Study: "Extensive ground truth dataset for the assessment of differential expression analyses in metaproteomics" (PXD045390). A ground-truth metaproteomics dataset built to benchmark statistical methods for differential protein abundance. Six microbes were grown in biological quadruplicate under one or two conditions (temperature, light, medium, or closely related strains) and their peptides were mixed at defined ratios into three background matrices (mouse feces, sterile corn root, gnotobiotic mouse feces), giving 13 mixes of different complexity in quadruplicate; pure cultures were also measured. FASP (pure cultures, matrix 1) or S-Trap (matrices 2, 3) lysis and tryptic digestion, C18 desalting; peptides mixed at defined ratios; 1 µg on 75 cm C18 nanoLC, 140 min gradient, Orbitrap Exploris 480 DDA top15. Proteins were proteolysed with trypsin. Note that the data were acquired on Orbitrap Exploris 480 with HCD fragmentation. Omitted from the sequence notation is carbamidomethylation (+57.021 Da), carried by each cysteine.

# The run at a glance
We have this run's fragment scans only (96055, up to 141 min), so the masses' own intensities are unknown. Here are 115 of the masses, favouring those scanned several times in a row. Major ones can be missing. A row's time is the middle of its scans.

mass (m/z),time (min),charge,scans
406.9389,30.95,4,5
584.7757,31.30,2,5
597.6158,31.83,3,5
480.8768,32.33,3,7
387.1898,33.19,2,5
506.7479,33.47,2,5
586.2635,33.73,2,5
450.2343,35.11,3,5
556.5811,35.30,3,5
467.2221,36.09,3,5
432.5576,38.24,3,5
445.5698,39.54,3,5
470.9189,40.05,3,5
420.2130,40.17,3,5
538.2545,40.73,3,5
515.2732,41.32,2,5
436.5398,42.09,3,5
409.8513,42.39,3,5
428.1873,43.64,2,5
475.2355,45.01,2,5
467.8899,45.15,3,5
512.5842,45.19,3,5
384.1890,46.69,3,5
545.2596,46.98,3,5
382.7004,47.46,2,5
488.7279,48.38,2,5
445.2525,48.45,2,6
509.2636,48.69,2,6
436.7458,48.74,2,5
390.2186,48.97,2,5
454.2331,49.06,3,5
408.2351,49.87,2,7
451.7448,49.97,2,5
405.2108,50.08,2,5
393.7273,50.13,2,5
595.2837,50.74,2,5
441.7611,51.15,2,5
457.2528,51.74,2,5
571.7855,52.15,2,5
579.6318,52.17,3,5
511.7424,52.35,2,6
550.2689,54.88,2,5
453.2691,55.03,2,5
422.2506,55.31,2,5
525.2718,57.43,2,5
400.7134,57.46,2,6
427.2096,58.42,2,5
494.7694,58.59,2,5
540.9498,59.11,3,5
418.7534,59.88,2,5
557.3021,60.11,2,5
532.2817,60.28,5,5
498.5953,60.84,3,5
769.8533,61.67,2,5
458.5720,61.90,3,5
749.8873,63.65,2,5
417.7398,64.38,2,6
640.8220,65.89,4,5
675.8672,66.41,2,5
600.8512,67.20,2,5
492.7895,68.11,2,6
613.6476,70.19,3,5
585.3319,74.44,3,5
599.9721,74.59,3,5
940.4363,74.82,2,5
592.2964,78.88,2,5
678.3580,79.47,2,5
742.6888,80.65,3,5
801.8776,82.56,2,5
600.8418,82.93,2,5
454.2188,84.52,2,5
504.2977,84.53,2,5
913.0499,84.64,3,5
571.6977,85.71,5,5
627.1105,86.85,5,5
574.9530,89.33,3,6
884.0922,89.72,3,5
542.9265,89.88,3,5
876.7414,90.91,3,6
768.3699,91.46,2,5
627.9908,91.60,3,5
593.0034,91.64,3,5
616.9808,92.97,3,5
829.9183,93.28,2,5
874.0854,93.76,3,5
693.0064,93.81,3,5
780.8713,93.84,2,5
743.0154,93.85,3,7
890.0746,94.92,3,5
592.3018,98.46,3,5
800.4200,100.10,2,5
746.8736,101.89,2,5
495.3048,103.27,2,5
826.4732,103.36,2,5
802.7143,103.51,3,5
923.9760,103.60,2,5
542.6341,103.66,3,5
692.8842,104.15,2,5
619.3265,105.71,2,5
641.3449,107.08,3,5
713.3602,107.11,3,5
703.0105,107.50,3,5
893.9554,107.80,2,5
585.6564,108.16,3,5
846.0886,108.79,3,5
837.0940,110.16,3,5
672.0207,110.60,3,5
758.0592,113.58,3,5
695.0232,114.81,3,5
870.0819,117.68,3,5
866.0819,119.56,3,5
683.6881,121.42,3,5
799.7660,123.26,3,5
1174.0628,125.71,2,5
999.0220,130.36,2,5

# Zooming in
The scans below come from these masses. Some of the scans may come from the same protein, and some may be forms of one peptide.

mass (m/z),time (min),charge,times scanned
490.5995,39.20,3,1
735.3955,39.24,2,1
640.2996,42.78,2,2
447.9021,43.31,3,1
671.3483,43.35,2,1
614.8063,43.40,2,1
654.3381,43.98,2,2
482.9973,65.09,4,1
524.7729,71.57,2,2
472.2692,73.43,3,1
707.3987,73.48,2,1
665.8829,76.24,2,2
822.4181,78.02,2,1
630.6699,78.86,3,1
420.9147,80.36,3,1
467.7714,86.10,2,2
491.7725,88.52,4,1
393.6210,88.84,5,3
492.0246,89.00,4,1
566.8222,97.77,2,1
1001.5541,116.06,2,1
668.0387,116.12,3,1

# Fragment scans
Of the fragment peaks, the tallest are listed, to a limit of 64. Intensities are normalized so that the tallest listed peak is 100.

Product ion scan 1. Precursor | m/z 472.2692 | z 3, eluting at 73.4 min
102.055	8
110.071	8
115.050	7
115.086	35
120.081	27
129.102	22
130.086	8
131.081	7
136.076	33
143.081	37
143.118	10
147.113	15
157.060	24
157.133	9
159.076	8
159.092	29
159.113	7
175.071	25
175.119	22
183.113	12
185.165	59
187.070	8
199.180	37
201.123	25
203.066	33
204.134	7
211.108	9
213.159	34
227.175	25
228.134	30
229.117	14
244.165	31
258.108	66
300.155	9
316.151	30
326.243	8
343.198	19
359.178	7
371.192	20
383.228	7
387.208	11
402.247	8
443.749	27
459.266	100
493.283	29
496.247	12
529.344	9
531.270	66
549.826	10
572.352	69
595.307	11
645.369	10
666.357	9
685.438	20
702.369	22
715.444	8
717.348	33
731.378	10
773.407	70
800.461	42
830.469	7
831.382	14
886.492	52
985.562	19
Fragment assignments: y1 +K 147.113, y2 +G 204.134, y7 702.369, y8 +A 773.407, y8^2 387.208, y9 +L 886.492, y9^2 443.749, y10 +V 985.562, y10^2 493.283, y11^2 +I 549.826, b2 +SD 203.066, b3 +L 316.151, y1-H2O 129.102, y1-NH3 130.086, a2 175.071, LIV internal 326.243
Potential peptides:
1) SDLIVLAGRPGMGK as its M+1 isotope | firm
Source protein: Replicative DNA helicase (dnaC, Q1MJ14, Rhizobium johnstonii)

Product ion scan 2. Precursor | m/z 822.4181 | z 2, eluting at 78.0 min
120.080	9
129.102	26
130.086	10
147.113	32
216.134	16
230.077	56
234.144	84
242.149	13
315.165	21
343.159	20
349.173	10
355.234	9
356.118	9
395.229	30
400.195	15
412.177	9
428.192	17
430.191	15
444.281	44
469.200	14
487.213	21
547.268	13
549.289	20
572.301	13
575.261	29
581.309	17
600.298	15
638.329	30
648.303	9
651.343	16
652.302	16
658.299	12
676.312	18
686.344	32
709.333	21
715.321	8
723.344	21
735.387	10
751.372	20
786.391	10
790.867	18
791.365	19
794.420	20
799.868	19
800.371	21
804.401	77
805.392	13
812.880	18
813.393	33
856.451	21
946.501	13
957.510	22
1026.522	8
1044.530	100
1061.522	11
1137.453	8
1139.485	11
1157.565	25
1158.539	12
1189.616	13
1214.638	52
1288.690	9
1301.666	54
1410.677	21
Fragment assignments: y1 +K 147.113, y2 +S 234.144, y3 +D 349.173, y5 +SL 549.289, y6 +H 686.344, y8 +GI 856.451, y9 +T 957.510, y10 +S 1044.530, y12 +GI 1214.638, y13 +S 1301.666, y13^2 651.343, b3 +DGG 230.077, b4 +L 343.159, b5 +S 430.191, b6 +G 487.213, b7 +I 600.298, b15 1410.677, y1-H2O 129.102, y1-NH3 130.086, y2-H2O 216.134, y10-H2O 1026.522, b5-H2O 412.177, b6-H2O 469.200, a4 315.165, a7 572.301
Potential peptides:
1) DGGLSGISTGIHSLDSK | firm
Source protein: Replicative DNA helicase (dnaC, Q1MJ14, Rhizobium johnstonii)

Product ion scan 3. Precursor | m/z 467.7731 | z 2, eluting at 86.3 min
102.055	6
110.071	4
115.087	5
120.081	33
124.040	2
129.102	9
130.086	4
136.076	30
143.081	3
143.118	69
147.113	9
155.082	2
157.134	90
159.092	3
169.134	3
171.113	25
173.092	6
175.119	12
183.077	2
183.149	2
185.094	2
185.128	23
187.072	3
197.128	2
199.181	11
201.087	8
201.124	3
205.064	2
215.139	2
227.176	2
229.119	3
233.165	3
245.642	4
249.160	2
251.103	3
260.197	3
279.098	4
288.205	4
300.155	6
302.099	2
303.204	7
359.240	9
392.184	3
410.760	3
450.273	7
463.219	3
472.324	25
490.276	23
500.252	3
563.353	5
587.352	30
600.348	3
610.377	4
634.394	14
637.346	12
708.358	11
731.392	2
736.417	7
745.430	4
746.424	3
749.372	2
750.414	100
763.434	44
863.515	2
Fragment assignments: y1 +R 175.119, y2 +L 288.205, y3 +A 359.240, y4 +L 472.324, y5 +D 587.352, y6 +Y 750.414, b2 +AI 185.128, b4 +YD 463.219, a2 157.134, DL-CO internal 201.124, DL internal 229.119, YD-CO internal 251.103, YD internal 279.098, IYD internal 392.184, imm(Y) 136.076
Potential peptides:
1) AIYDLALR | firm
Source protein: Replicative DNA helicase (dnaC, Q1MJ14, Rhizobium johnstonii)
Looks chimeric with: EAVFPFAR, charge 2, m/z 468.75; its peaks: b2 201.087, b3 300.155, y4 490.276, y5 637.346, y6 736.417

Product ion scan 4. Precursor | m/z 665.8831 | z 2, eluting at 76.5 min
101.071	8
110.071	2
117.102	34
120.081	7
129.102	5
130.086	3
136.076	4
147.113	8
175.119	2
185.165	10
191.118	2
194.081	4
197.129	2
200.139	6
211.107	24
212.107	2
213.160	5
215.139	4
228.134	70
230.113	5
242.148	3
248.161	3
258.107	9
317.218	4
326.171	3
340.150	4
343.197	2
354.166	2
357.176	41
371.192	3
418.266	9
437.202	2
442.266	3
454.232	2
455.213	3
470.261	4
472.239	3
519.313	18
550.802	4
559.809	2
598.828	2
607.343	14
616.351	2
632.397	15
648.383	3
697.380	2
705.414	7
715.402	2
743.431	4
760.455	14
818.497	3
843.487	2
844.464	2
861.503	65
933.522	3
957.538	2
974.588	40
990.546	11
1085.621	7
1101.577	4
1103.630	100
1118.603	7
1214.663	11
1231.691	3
Fragment assignments: y1 +K 147.113, y3 +GL 317.218, y4 +T 418.266, y5 +T 519.313, y6 +I 632.397, y7 +Q 760.455, y8 +T 861.503, y9 +I 974.588, y10 +E 1103.630, y11 +Q 1231.691, y11^2 616.351, b2 +VQ 228.134, b3 +E 357.176, b4 +I 470.261, y1-H2O 129.102, y1-NH3 130.086, y7-NH3 743.431, y8-H2O 843.487, y10-H2O 1085.621, y11-NH3 1214.663, y11-H2O^2 607.343, b2-NH3 211.107, b3-NH3 340.150, a2 200.139, a4 442.266, IT-H2O internal 197.129, IT internal 215.139, TQ internal 230.113, QI internal 242.148, QE internal 258.107, ITQ internal 343.197, QEI internal 371.192, QEIT internal 472.239, imm(Q) 101.071
Potential peptides:
1) VQEITQITTGLK | firm
Source protein: Replicative DNA helicase (dnaC, Q1MJ14, Rhizobium johnstonii)
Looks chimeric with: VLQGDLGTSIVTK, charge 2, m/z 665.88; its peaks: b2 213.160, y2 248.161, y7 705.414, y8 818.497, y9 933.522, y10 990.546, y11 1118.603

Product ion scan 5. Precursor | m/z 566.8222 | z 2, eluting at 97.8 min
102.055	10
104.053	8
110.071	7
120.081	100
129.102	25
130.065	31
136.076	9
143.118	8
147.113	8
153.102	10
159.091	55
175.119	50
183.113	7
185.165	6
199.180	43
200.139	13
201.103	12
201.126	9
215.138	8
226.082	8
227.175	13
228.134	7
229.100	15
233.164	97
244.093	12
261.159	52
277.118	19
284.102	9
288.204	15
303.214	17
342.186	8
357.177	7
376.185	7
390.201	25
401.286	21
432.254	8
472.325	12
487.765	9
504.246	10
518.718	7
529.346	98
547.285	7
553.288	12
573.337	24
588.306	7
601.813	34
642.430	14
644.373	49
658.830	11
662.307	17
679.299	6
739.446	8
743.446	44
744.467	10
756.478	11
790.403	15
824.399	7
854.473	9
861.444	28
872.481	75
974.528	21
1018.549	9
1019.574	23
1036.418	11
Fragment assignments: y1 +R 175.119, y2 +I 288.204, y3 +I 401.286, y5 +GD 573.337, y6 +A 644.373, y7 +V 743.446, y8 +E 872.481, b2 +IF 261.159, b3 +E 390.201, y8-H2O 854.473, a2 233.164, II-CO internal 199.180, II internal 227.175, VAG internal 228.134, AGD internal 244.093, FE internal 277.118, EVAG internal 357.177, FEV internal 376.185, imm(E) 102.055, imm(F) 120.081
Potential peptides:
1) IFEVAGDIIR | firm
Source protein: Replicative DNA helicase (dnaC, Q1MJ14, Rhizobium johnstonii)
Looks chimeric with: FLENLGSWNPMLAKDDEKR, charge 4, m/z 566.53; its peaks: y2 303.214, y3 432.254, b4 504.246, y4 547.285, y5 662.307, y6 790.403, y7 861.444, y8 974.528

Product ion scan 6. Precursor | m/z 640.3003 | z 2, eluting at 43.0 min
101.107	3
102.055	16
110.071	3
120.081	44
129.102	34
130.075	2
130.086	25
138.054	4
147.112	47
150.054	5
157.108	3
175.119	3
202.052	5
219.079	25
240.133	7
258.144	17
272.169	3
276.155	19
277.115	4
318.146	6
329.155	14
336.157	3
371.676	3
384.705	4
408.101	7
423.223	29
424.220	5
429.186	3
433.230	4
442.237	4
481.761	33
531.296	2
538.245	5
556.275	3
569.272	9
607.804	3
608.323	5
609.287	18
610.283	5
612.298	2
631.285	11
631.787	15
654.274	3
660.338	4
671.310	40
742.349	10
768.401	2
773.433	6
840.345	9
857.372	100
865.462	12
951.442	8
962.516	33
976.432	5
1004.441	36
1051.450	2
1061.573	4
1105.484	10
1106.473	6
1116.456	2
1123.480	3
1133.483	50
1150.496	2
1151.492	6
Fragment assignments: y1 +K 147.112, y2 +E 276.155, y3 +F 423.223, y4 +D 538.245, y5 +A 609.287, y8 +IND 951.442, y10 +GD 1123.480, b3 +RGD 329.155, b4 +I 442.237, b5 +N 556.275, b6 +D 671.310, b6^2 336.157, b7 +A 742.349, b7^2 371.676, b8 +D 857.372, b8^2 429.186, b9 +F 1004.441, b10 +E 1133.483, y1-H2O 129.102, y1-NH3 130.086, y2-H2O 258.144, y10-H2O 1105.484, y10-NH3 1106.473, b6-NH3 654.274, b8-NH3 840.345, b10-NH3 1116.456, p-H2O^2 631.285, p-NH3^2 631.787, FE internal 277.115, imm(K) 101.107, imm(E) 102.055, imm(F) 120.081
Potential peptides:
1) RGDINDADFEK | firm
Source protein: Replicative DNA helicase (dnaC, Q1MJ14, Rhizobium johnstonii)

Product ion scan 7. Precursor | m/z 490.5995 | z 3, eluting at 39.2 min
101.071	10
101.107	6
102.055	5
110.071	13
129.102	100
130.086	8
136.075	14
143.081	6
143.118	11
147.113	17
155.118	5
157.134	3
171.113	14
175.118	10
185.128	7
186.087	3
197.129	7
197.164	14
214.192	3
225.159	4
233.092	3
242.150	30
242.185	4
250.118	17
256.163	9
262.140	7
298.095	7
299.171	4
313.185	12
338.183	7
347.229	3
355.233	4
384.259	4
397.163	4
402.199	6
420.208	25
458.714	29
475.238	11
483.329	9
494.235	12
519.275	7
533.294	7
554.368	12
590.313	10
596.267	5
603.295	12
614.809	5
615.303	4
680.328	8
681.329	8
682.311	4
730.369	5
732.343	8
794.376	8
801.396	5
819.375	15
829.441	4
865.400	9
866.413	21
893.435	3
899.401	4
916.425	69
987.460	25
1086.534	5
Fragment assignments: y1 +R 175.118, y2 +Y 338.183, y3 +H 475.238, y4 +Q 603.295, y5 +E 732.343, y6 +S 819.375, y7 +P 916.425, y7^2 458.714, y8 +A 987.460, y8^2 494.235, y9 +V 1086.534, y11^2 +AA 614.809, b2 +KI 242.185, b4 +AA 384.259, b5 +V 483.329, b6 +A 554.368, y7-NH3 899.401, b2-NH3 225.159, a1 101.107, a2 214.192, AAV internal 242.150, IAA internal 256.163, AAVA internal 313.185, IAAV internal 355.233, imm(Q) 101.071, imm(E) 102.055, imm(H) 110.071, imm(Y) 136.075
Potential peptides:
1) KIAAVAPSEQHYR | firm
Source protein: Replicative DNA helicase (dnaC, Q1MJ14, Rhizobium johnstonii)
Looks chimeric with: LGQM(ox)GETVK, charge 2, m/z 489.75; its peaks: y1 147.113, b2 171.113, b3 299.171, y3 347.229, y5 533.294, y6 680.328

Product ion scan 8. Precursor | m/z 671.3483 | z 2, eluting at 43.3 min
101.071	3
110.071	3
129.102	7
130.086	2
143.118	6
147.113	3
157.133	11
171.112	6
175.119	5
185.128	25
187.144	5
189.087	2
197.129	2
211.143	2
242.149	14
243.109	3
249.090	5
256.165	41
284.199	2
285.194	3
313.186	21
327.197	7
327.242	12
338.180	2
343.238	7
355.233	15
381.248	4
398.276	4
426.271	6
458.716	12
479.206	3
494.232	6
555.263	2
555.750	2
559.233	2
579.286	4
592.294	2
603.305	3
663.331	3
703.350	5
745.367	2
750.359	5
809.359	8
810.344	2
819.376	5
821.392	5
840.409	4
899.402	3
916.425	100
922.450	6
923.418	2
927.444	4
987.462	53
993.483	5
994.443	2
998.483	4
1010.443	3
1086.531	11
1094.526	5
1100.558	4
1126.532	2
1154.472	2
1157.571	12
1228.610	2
Against scan 7, this peptide measures about 128.09 Da lighter. The peaks in common include scan 7's y2, y4, y6, y7, y7^2, y8, y8^2 and y9. Shifted by that mass: that scan's b4 to 256.165 (b3 here), b5 to 355.233 (b4 here), b6 to 426.271 (b5 here).
Fragment assignments: y1 +R 175.119, y2 +Y 338.180, y4 +QH 603.305, y6 +SE 819.376, y7 +P 916.425, y7^2 458.716, y8 +A 987.462, y8^2 494.232, y9 +V 1086.531, y10 +A 1157.571, y10^2 579.286, y11 +A 1228.610, b2 +IA 185.128, b3 +A 256.165, b4 +V 355.233, b5 +A 426.271, y7-NH3 899.402, a2 157.133, a5 398.276, AV-CO internal 143.118, AV internal 171.112, AAV internal 242.149, AAVA internal 313.186, imm(Q) 101.071, imm(H) 110.071
Potential peptides:
1) IAAVAPSEQHYR | firm
Source protein: Replicative DNA helicase (dnaC, Q1MJ14, Rhizobium johnstonii)
Looks chimeric with: M(ox)TTATASAISGCR, charge 2, m/z 671.81; its peaks: b2 249.090, y4 479.206, y7 750.359, y8 821.392, y10 993.483, y11 1094.526

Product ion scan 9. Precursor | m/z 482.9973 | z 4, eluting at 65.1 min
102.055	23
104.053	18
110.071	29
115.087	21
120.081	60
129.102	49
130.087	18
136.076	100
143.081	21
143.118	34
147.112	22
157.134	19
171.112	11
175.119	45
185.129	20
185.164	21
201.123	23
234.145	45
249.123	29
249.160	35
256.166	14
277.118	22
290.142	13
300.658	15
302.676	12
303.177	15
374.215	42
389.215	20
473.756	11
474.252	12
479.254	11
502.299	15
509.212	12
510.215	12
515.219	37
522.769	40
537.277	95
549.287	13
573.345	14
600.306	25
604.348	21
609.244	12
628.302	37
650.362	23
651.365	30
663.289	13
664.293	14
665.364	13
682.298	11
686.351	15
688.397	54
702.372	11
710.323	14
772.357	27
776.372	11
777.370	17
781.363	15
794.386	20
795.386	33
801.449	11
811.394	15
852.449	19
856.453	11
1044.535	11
Relative to scan 2, this peptide measures about 285.14 Da heavier. Shared peaks include scan 2's y1, y2, y5, y6, y8 and y10. Moved by the same mass: scan 2's b3 to 515.219 (b5 here), b4 to 628.302 (b6 here), b6 to 772.357 (b8 here).
Fragment assignments: y1 +K 147.112, y2 +S 234.145, y5 +SLD 549.287, y6 +H 686.351, y8 +GI 856.453, y9^2 +T 479.254, y10 +S 1044.535, y10^2 522.769, b5 515.219, b6 +L 628.302, b8 +SG 772.357, y1-H2O 129.102, y1-NH3 130.087, a1 102.055, a6 600.306, imm(H) 110.071
Potential peptides:
1) ERDGGLSGISTGIHSLDSK | firm
Source protein: Replicative DNA helicase (dnaC, Q1MJ14, Rhizobium johnstonii)
Looks chimeric with: EPHYPGIIYAQR, charge 3, m/z 481.92; its peaks: y1 175.119, y2 303.177, y3 374.215, y4 537.277, y5 650.362, b7 794.386

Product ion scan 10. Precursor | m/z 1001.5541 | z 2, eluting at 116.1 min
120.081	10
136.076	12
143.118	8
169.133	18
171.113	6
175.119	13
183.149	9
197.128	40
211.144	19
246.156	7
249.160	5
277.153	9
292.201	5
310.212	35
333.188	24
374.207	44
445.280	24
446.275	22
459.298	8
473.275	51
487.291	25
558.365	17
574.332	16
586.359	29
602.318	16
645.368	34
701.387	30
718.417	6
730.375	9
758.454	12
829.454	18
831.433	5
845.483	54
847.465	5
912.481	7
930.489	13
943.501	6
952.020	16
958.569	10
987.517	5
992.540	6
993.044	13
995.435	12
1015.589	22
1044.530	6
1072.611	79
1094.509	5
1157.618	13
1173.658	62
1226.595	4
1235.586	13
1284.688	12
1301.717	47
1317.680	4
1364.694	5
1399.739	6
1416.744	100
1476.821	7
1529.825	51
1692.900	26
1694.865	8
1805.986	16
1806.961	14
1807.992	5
Fragment assignments: y1 +R 175.119, y2 +A 246.156, y3 +S 333.188, y4 +L 446.275, y5 +Q 574.332, y6 +A 645.368, y7 +I 758.454, y8 +S 845.483, y9 +I 958.569, y10 +G 1015.589, y11 +G 1072.611, y12 +T 1173.658, y13 +Q 1301.717, y14 +D 1416.744, y15 +I 1529.825, y16 +Y 1692.900, y17 +L 1805.986, y18^2 +P 952.020, b2 +VP 197.128, b3 +L 310.212, b4 +Y 473.275, b5 +I 586.359, b6 +D 701.387, b7 +Q 829.454, b8 +T 930.489, b9 +G 987.517, b10 +G 1044.530, b11 +I 1157.618, y13-NH3 1284.688, y18-NH3^2 943.501, b3-H2O 292.201, b8-H2O 912.481, a2 169.133, a4 445.280, a5 558.365, p-H2O^2 992.540, p-NH3^2 993.044, GI-CO internal 143.118, GI internal 171.113, PL-CO internal 183.149, PL internal 211.144, LY-CO internal 249.160, LY internal 277.153, PLY internal 374.207, PLYI internal 487.291, PLYID internal 602.318, PLYIDQ internal 730.375, imm(Y) 136.076
Potential peptides:
1) VPLYIDQTGGISIAQLSAR | firm
Source protein: Replicative DNA helicase (dnaC, Q1MJ14, Rhizobium johnstonii)

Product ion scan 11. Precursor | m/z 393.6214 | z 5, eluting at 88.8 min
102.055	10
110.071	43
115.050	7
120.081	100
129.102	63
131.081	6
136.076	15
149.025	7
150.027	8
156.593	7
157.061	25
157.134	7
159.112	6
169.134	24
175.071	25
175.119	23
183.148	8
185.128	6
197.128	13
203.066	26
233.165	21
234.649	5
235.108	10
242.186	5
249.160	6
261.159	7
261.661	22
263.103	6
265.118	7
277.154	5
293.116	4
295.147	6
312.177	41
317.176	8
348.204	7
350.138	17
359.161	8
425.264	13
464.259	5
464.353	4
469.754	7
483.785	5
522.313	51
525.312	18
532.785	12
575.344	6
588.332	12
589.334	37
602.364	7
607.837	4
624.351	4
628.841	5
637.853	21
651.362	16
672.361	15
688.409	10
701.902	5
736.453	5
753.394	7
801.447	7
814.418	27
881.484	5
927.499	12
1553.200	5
Fragment assignments: y1 +R 175.119, y2 +H 312.177, y2^2 156.593, y3 +L 425.264, y4 +P 522.313, y4^2 261.661, y5 +E 651.362, y6 +Y 814.418, y7 +L 927.499, y7^2 464.259, y8^2 +H 532.785, y9^2 +I 589.334, y10^2 +P 637.853, y11^2 +K 701.902, y2-NH3 295.147, y5-H2O^2 317.176, y10-H2O^2 628.841, b6-H2O 672.361, a2 159.112, SD-CO internal 175.071, SD internal 203.066, FL-CO internal 233.165, DF-CO internal 235.108, LK internal 242.186, LY-CO internal 249.160, FL internal 261.159, DF internal 263.103, YE-CO internal 265.118, LY internal 277.154, YE internal 293.116, PIH internal 348.204, PIHLY internal 624.351, PIHLYE internal 753.394, imm(E) 102.055, imm(H) 110.071, imm(F) 120.081, imm(Y) 136.076
Potential peptides:
1) VSDFLKPIHLYEPLHR | firm
Source protein: Replicative DNA helicase (dnaC, Q1MJ14, Rhizobium johnstonii)

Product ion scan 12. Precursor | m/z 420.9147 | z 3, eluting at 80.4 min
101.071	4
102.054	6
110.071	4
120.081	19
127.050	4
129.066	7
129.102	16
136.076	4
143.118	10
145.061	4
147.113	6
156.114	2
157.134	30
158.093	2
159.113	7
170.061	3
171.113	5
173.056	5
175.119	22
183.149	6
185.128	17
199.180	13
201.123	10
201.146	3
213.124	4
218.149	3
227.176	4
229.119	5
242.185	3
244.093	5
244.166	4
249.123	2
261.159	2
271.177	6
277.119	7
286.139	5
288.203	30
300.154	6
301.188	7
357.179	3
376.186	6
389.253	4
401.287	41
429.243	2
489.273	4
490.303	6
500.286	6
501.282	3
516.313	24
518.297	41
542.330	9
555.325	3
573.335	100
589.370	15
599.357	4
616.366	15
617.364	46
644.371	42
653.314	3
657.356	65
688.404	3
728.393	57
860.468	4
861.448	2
Relative to scan 5, this peptide measures about 128.09 Da heavier. Shared peaks include that scan's y1, y2, y3, y5 and y6. Shifted by that mass: scan 5's b2 to 389.253 (b3 here), b3 to 518.297 (b4 here).
Fragment assignments: y1 +R 175.119, y2 +I 288.203, y3 +I 401.287, y3^2 201.146, y4 +D 516.313, y5 +G 573.335, y6 +A 644.371, b2 +KI 242.185, b3 +F 389.253, b4 +E 518.297, b5 +V 617.364, b6 +A 688.404, y1-NH3 158.093, y2-NH3 271.177, y5-H2O 555.325, b4-H2O 500.286, b5-H2O 599.357, b7-NH3 728.393, a4 490.303, a5 589.370, AG-CO internal 101.071, AG internal 129.066, VA-CO internal 143.118, GD-CO internal 145.061, VA internal 171.113, GD internal 173.056, II-CO internal 199.180, EV-CO internal 201.123, II internal 227.176, EV internal 229.119, AGD internal 244.093, FE-CO internal 249.123, IF internal 261.159, FE internal 277.119, GDI internal 286.139, EVA internal 300.154, EVAG internal 357.179, FEV internal 376.186, IFEV internal 489.273, imm(E) 102.054, imm(F) 120.081
Potential peptides:
1) KIFEVAGDIIR | firm
Source protein: Replicative DNA helicase (dnaC, Q1MJ14, Rhizobium johnstonii)

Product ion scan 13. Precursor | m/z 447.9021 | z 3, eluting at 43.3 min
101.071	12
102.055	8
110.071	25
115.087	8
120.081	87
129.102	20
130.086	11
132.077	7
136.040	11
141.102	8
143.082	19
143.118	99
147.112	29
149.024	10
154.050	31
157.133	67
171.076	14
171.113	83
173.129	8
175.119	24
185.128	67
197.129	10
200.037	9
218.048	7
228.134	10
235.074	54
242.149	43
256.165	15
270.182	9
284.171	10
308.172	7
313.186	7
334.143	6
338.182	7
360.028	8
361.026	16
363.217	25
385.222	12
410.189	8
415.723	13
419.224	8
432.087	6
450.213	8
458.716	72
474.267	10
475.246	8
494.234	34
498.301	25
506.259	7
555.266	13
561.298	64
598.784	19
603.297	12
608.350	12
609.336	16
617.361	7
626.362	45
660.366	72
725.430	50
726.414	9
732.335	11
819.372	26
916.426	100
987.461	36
Same neutral mass as scan 8, in a different charge state and at about the same time. Shared peaks include that scan's y1, y2, y4, y6, y7, y7^2, y8 and y8^2.
Fragment assignments: y1 +R 175.119, y2 +Y 338.182, y4 +QH 603.297, y5 +E 732.335, y6 +S 819.372, y6^2 410.189, y7 +P 916.426, y7^2 458.716, y8 +A 987.461, y8^2 494.234, b2 +IA 185.128, b3 +A 256.165, a2 157.133, AAV internal 242.149, AAVA internal 313.186, imm(Q) 101.071, imm(E) 102.055, imm(H) 110.071
Potential peptides:
1) IAAVAPSEQHYR | firm
Source protein: Replicative DNA helicase (dnaC, Q1MJ14, Rhizobium johnstonii)
Looks chimeric with: SM(ox)VSAVER, charge 2, m/z 447.72; its peaks: b2 235.074, b3 334.143, y4 474.267, y5 561.298, y6 660.366

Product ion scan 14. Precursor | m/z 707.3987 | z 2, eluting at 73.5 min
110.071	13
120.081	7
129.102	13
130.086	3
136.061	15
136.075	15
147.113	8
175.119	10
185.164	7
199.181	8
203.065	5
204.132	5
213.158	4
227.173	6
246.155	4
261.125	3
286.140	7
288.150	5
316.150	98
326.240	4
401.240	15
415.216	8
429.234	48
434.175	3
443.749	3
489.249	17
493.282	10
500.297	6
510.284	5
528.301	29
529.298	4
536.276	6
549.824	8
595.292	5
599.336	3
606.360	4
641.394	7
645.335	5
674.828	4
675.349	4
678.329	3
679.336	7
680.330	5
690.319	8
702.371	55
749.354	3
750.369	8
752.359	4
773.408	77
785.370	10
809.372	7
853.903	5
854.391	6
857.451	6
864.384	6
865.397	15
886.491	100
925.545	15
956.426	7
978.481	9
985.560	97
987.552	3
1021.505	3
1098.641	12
Fragment assignments: y1 +K 147.113, y2 +G 204.132, y5 +PGM 489.249, y7 +GR 702.371, y8 +A 773.408, y9 +L 886.491, y9^2 443.749, y10 +V 985.560, y10^2 493.282, y11 +I 1098.641, y11^2 549.824, b2 +SD 203.065, b3 +L 316.150, b4 +I 429.234, b5 +V 528.301, b9 925.545, y1-H2O 129.102, y1-NH3 130.086, a4 401.240, IV-CO internal 185.164, LI-CO internal 199.181, IV internal 213.158, LI internal 227.173, LIV internal 326.240
Potential peptides:
1) SDLIVLAGRPGMGK | firm
Source protein: Replicative DNA helicase (dnaC, Q1MJ14, Rhizobium johnstonii)

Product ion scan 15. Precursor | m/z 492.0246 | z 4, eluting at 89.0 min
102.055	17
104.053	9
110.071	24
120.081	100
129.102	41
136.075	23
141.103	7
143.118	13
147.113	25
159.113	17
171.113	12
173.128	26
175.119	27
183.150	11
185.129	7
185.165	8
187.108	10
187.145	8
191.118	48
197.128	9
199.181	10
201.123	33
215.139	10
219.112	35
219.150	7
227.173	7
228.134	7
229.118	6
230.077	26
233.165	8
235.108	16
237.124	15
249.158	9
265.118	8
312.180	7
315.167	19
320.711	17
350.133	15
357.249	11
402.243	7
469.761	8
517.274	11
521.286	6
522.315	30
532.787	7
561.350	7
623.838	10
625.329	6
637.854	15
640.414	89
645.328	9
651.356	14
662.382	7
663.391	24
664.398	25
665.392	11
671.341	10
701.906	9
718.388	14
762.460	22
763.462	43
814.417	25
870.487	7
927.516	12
Fragment assignments: y1 +R 175.119, y2 +H 312.180, y4 +PL 522.315, y5 +E 651.356, y6 +Y 814.417, y7 +L 927.516, y8^2 +H 532.787, y10^2 +PI 637.854, y11^2 +K 701.906, b2 +VS 187.108, a2 159.113, SDF internal 350.133, imm(E) 102.055, imm(H) 110.071, imm(F) 120.081, imm(Y) 136.075
Potential peptides:
1) VSDFLKPIHLYEPLHR as its M+1 isotope | firm
Source protein: Replicative DNA helicase (dnaC, Q1MJ14, Rhizobium johnstonii)

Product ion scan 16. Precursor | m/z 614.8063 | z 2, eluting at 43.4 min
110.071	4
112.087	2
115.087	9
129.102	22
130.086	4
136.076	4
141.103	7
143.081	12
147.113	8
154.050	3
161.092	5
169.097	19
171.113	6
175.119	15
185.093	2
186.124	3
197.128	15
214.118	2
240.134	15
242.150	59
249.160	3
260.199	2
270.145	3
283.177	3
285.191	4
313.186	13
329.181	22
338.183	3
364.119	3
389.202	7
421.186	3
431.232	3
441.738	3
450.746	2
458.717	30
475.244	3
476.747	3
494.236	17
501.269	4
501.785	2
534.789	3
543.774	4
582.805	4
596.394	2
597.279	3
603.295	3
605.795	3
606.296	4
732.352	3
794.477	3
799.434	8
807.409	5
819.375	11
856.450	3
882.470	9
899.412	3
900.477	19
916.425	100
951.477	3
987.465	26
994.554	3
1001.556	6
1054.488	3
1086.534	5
Against scan 8, this peptide measures about 113.08 Da lighter. Recurring here: that scan's y2, y4, y6, y7, y7^2, y8, y8^2 and y9. Shifted by that mass: that scan's b3 to 143.081 (b2 here), b4 to 242.150 (b3 here), b5 to 313.186 (b4 here).
Fragment assignments: y1 +R 175.119, y2 +Y 338.183, y3 +H 475.244, y4 +Q 603.295, y5 +E 732.352, y6 +S 819.375, y7 +P 916.425, y7^2 458.717, y8 +A 987.465, y8^2 494.236, y9 +V 1086.534, y9^2 543.774, b2 +AA 143.081, b3 +V 242.150, b4 +A 313.186, b10 1054.488, y7-NH3 899.412, a2 115.087, a4 285.191, p-H2O^2 605.795, p-NH3^2 606.296, AP-CO internal 141.103, AP internal 169.097, AV internal 171.113, PS internal 185.093, imm(H) 110.071, imm(R-NH3) 112.087, imm(Y) 136.076
Potential peptides:
1) AAVAPSEQHYR | firm
Source protein: Replicative DNA helicase (dnaC, Q1MJ14, Rhizobium johnstonii)

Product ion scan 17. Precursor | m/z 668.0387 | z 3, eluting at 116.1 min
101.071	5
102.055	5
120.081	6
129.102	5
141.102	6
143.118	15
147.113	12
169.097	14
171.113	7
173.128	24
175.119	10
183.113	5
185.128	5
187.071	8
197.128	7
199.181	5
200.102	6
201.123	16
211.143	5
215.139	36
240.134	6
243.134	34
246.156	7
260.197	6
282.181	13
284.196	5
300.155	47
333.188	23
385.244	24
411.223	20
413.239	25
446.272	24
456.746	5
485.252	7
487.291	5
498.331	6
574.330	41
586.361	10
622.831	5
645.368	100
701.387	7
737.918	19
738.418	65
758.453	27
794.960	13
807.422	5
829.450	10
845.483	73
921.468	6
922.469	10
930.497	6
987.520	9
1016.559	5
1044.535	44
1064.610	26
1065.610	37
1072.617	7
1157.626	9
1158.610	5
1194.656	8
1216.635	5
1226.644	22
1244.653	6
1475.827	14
Same neutral mass as scan 10, in a different charge state and at about the same time. Shared peaks include scan 10's y2, y3, y4, y5, y6, y7, y8 and y11.
Fragment assignments: y1 +R 175.119, y2 +A 246.156, y3 +S 333.188, y4 +L 446.272, y5 +Q 574.330, y6 +A 645.368, y7 +I 758.453, y8 +S 845.483, y11 +GGI 1072.617, b2 +VP 197.128, b5 +LYI 586.361, b6 +D 701.387, b7 +Q 829.450, b8 +T 930.497, b9 +G 987.520, b10 +G 1044.535, b11 +I 1157.626, b12 +S 1244.653, b12-H2O 1226.644, GI-CO internal 143.118, GI internal 171.113, IS-CO internal 173.128, IS-H2O internal 183.113, IA internal 185.128, AQ internal 200.102, IS internal 201.123, PL internal 211.143, ISIA internal 385.244, PLYI internal 487.291, imm(Q) 101.071
Potential peptides:
1) VPLYIDQTGGISIAQLSAR | firm
Source protein: Replicative DNA helicase (dnaC, Q1MJ14, Rhizobium johnstonii)
Looks chimeric with: EGLINLDFADVK, charge 2, m/z 667.35; its peaks: y1 147.113, b2 187.071, b3 300.155, b4 413.239, y7 807.422, y8 921.468

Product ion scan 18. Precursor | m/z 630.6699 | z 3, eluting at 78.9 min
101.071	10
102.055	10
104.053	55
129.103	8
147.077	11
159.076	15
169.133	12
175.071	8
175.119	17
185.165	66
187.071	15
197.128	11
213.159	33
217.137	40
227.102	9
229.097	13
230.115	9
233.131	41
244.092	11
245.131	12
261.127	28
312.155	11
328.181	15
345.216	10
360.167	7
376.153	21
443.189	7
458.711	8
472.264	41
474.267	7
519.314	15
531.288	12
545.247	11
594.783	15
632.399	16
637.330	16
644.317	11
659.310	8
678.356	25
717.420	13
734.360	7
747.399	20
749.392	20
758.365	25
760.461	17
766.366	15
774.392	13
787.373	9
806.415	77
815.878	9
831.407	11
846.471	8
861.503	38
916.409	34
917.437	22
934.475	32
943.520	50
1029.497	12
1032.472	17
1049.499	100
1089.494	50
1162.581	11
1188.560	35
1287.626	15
Relative to scan 4, the neutral mass is about 559.24 Da heavier. Shared peaks include that scan's y5, y6, y7 and y8. Shifted by that mass: that scan's b2 to 787.373 (b7 here), b3 to 916.409 (b8 here), b4 to 1029.497 (b9 here).
Fragment assignments: y5 519.314, y6 +I 632.399, y7 +Q 760.461, y8 +T 861.503, b2 +SS 175.071, b6 659.310, b7 +Q 787.373, b8 +E 916.409, b8^2 458.711, b9 +I 1029.497, y1-H2O 129.103, a2 147.077, imm(Q) 101.071, imm(E) 102.055
Potential peptides:
1) SSDNRVQEITQITTGLK | good
Source protein: Replicative DNA helicase (dnaC, Q1MJ14, Rhizobium johnstonii)
Looks chimeric with: M(ox)LDPMVVGEEHYEVAR, charge 3, m/z 630.96; its peaks: y1 175.119, b2 261.127, b3 376.153, y4 474.267, y5 637.330, y6 774.392, y8 1032.472, y9 1089.494, y10 1188.560, y11 1287.626

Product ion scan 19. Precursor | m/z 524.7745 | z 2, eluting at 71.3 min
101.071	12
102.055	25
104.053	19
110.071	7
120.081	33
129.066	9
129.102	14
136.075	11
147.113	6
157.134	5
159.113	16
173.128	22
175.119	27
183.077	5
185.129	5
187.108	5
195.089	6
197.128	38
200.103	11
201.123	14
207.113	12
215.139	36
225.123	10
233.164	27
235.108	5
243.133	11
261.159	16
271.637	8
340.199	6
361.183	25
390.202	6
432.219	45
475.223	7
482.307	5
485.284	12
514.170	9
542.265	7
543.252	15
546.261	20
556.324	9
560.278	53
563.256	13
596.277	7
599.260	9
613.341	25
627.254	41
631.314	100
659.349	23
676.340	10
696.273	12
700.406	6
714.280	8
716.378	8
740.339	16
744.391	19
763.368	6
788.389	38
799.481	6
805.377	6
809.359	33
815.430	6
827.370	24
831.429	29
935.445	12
Fragment assignments: y1 +R 175.119, y4 +ENG 475.223, y5 +A 546.261, y6 +L 659.349, y7 +E 788.389, b2 +LF 261.159, b3 +E 390.202, a2 233.164, imm(E) 102.055, imm(F) 120.081
Potential peptides:
1) LFELAENGR | firm
Source protein: Replicative DNA helicase (dnaC, Q1MJ14, Rhizobium johnstonii)
Looks chimeric with: GHM(ox)DGLLSIAQAGER, charge 3, m/z 524.26; its peaks: b2 195.089, y3 361.183, y4 432.219, b5 514.170, y5 560.278, b6 627.254, y6 631.314, b7 740.339, b8 827.370, y8 831.429

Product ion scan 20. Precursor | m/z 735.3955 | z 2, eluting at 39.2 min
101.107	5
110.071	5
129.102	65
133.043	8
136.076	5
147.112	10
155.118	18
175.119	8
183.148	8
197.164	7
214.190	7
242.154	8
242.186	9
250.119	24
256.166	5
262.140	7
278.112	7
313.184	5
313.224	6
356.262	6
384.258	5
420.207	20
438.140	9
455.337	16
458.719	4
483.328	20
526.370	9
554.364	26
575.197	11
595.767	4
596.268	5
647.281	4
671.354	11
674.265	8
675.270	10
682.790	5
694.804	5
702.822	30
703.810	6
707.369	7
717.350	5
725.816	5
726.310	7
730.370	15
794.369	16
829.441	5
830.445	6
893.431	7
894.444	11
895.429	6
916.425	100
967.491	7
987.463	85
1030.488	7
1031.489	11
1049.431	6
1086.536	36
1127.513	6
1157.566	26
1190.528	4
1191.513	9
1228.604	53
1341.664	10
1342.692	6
Same neutral mass as scan 7, in a different charge state and at about the same time. Recurring here: scan 7's b4, b5, b6, y1, y7, y7^2, y8 and y9.
Fragment assignments: y1 +R 175.119, y7 916.425, y7^2 458.719, y8 +A 987.463, y9 +V 1086.536, y10 +A 1157.566, y11 +A 1228.604, y12^2 +I 671.354, b2 +KI 242.186, b3 +A 313.224, b4 +A 384.258, b5 +V 483.328, b6 +A 554.364, a1 101.107, a2 214.190, a5 455.337, a6 526.370, IAA internal 256.166, imm(H) 110.071, imm(Y) 136.076
Potential peptides:
1) KIAAVAPSEQHYR | firm
Source protein: Replicative DNA helicase (dnaC, Q1MJ14, Rhizobium johnstonii)
Looks chimeric with: NYCHVGM(ox)AVGTDK, charge 2, m/z 734.32; its peaks: y1 147.112, y2 262.140, b2 278.112, y4 420.207, b3 438.140, y8 794.369, y11 1190.528

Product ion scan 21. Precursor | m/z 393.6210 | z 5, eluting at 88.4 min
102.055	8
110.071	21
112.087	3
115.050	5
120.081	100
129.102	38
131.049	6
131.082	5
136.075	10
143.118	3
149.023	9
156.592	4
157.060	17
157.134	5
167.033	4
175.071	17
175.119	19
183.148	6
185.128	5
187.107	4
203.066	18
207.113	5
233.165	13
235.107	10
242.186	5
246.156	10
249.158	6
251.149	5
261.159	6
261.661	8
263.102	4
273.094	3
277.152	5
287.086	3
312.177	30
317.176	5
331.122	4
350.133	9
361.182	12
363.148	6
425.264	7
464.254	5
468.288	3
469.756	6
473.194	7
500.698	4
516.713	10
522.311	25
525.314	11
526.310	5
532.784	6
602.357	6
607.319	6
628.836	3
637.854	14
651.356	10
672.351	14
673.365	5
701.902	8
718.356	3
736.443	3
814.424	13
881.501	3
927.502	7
Same precursor as scan 11 and at about the same time. Recurring here: that scan's y4^2, y5, y6, y7, y7^2, y8^2, y10^2 and y11^2.
Fragment assignments: y1 +R 175.119, y2 +H 312.177, y2^2 156.592, y3 +L 425.264, y4 +P 522.311, y4^2 261.661, y5 +E 651.356, y6 +Y 814.424, y7 +L 927.502, y7^2 464.254, y8^2 +H 532.784, y10^2 +PI 637.854, y11^2 +K 701.902, b2 +VS 187.107, y5-H2O^2 317.176, SD-CO internal 175.071, SD internal 203.066, FL-CO internal 233.165, DF-CO internal 235.107, LK internal 242.186, LY-CO internal 249.158, IH internal 251.149, FL internal 261.159, DF internal 263.102, LY internal 277.152, SDF internal 350.133, imm(E) 102.055, imm(H) 110.071, imm(R-NH3) 112.087, imm(F) 120.081, imm(Y) 136.075
Potential peptides:
1) VSDFLKPIHLYEPLHR | firm
Source protein: Replicative DNA helicase (dnaC, Q1MJ14, Rhizobium johnstonii)

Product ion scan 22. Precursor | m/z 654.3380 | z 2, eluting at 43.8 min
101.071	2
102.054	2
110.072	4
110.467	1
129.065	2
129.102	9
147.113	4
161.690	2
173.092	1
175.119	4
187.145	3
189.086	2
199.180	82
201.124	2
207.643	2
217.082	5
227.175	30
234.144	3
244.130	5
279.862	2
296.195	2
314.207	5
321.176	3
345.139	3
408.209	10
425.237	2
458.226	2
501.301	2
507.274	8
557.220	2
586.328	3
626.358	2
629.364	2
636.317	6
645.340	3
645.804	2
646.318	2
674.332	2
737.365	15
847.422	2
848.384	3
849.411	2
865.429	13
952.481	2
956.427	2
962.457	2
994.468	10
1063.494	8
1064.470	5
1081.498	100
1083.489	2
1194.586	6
Fragment assignments: y1 +K 147.113, y2 +S 234.144, y3 +S 321.176, y4 +S 408.209, y5 +V 507.274, y6 +E 636.317, y7 +T 737.365, y8 +Q 865.429, y9 +E 994.468, y10 +S 1081.498, y11 +I 1194.586, b2 +II 227.175, b3 +S 314.207, y1-H2O 129.102, y8-H2O 847.422, y10-H2O 1063.494, y10-NH3 1064.470, b3-H2O 296.195, b4-H2O 425.237, a2 199.180, p-H2O^2 645.340, SE-CO internal 189.086, IS internal 201.124, SE internal 217.082, SEQ internal 345.139, ISEQ internal 458.226, imm(Q) 101.071, imm(E) 102.054
Potential peptides:
1) IISEQTEVSSSK | firm
Source protein: Replicative DNA helicase (dnaC, Q1MJ14, Rhizobium johnstonii)

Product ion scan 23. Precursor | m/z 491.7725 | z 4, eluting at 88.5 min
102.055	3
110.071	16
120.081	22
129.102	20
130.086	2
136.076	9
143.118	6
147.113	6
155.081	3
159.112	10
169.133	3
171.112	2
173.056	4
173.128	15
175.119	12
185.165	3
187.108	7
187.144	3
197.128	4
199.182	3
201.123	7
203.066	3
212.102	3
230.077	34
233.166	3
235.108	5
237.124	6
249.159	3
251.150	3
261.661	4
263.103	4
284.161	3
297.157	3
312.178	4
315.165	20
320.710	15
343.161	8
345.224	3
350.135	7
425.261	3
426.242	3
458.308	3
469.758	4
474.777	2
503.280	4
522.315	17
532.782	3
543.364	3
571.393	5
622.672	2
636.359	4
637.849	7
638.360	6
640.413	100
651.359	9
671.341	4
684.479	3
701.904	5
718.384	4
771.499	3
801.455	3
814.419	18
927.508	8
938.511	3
The same neutral mass as scan 21, in a different charge state and at about the same time. Shared peaks include that scan's y4, y4^2, y5, y6, y7, y8^2, y10^2 and y11^2.
Fragment assignments: y1 +R 175.119, y2 +H 312.178, y3 +L 425.261, y4 +P 522.315, y4^2 261.661, y5 +E 651.359, y6 +Y 814.419, y7 +L 927.508, y8^2 +H 532.782, y10^2 +PI 637.849, y11^2 +K 701.904, b2 +VS 187.108, a2 159.112, SDF internal 350.135, imm(E) 102.055, imm(H) 110.071, imm(F) 120.081, imm(Y) 136.076
Potential peptides:
1) VSDFLKPIHLYEPLHR | firm
Source protein: Replicative DNA helicase (dnaC, Q1MJ14, Rhizobium johnstonii)
Looks chimeric with: DGGIPGVVLR, charge 2, m/z 491.79; its peaks: b2 173.056, b3 230.077, b4 343.161, y5 543.364, y6 640.413

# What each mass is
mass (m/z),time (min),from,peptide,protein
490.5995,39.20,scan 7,KIAAVAPSEQHYR,dnaC
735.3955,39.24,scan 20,KIAAVAPSEQHYR,dnaC
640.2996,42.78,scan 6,RGDINDADFEK,dnaC
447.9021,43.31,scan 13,IAAVAPSEQHYR,dnaC
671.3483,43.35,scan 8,IAAVAPSEQHYR,dnaC
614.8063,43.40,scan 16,AAVAPSEQHYR,dnaC
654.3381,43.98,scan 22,IISEQTEVSSSK,dnaC
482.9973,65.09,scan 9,ERDGGLSGISTGIHSLDSK,dnaC
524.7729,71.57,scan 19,LFELAENGR,dnaC
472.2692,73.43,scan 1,SDLIVLAGRPGMGK as its M+1 isotope,dnaC
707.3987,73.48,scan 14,SDLIVLAGRPGMGK,dnaC
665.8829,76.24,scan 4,VQEITQITTGLK,dnaC
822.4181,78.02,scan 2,DGGLSGISTGIHSLDSK,dnaC
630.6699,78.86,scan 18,SSDNRVQEITQITTGLK,dnaC
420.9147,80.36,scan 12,KIFEVAGDIIR,dnaC
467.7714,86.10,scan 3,AIYDLALR,dnaC
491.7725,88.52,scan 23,VSDFLKPIHLYEPLHR,dnaC
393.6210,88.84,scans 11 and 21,VSDFLKPIHLYEPLHR,dnaC
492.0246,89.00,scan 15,VSDFLKPIHLYEPLHR as its M+1 isotope,dnaC
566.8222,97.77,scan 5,IFEVAGDIIR,dnaC
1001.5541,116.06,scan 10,VPLYIDQTGGISIAQLSAR,dnaC
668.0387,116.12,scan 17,VPLYIDQTGGISIAQLSAR,dnaC

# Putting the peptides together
- Scans 1, 2, 3, 4, 5, 6, 7, 8, 9, 10, 11, 12, 13, 14, 15, 16, 17, 18, 19, 20, 21, 22 and 23: 16 peptides of Replicative DNA helicase (dnaC, Q1MJ14, Rhizobium johnstonii). These scans cover residues 20-32, 58-84, 132-139, 173-181, 205-223, 230-243, 292-303, 306-316, 327-345 and 372-388 of its 511 residues.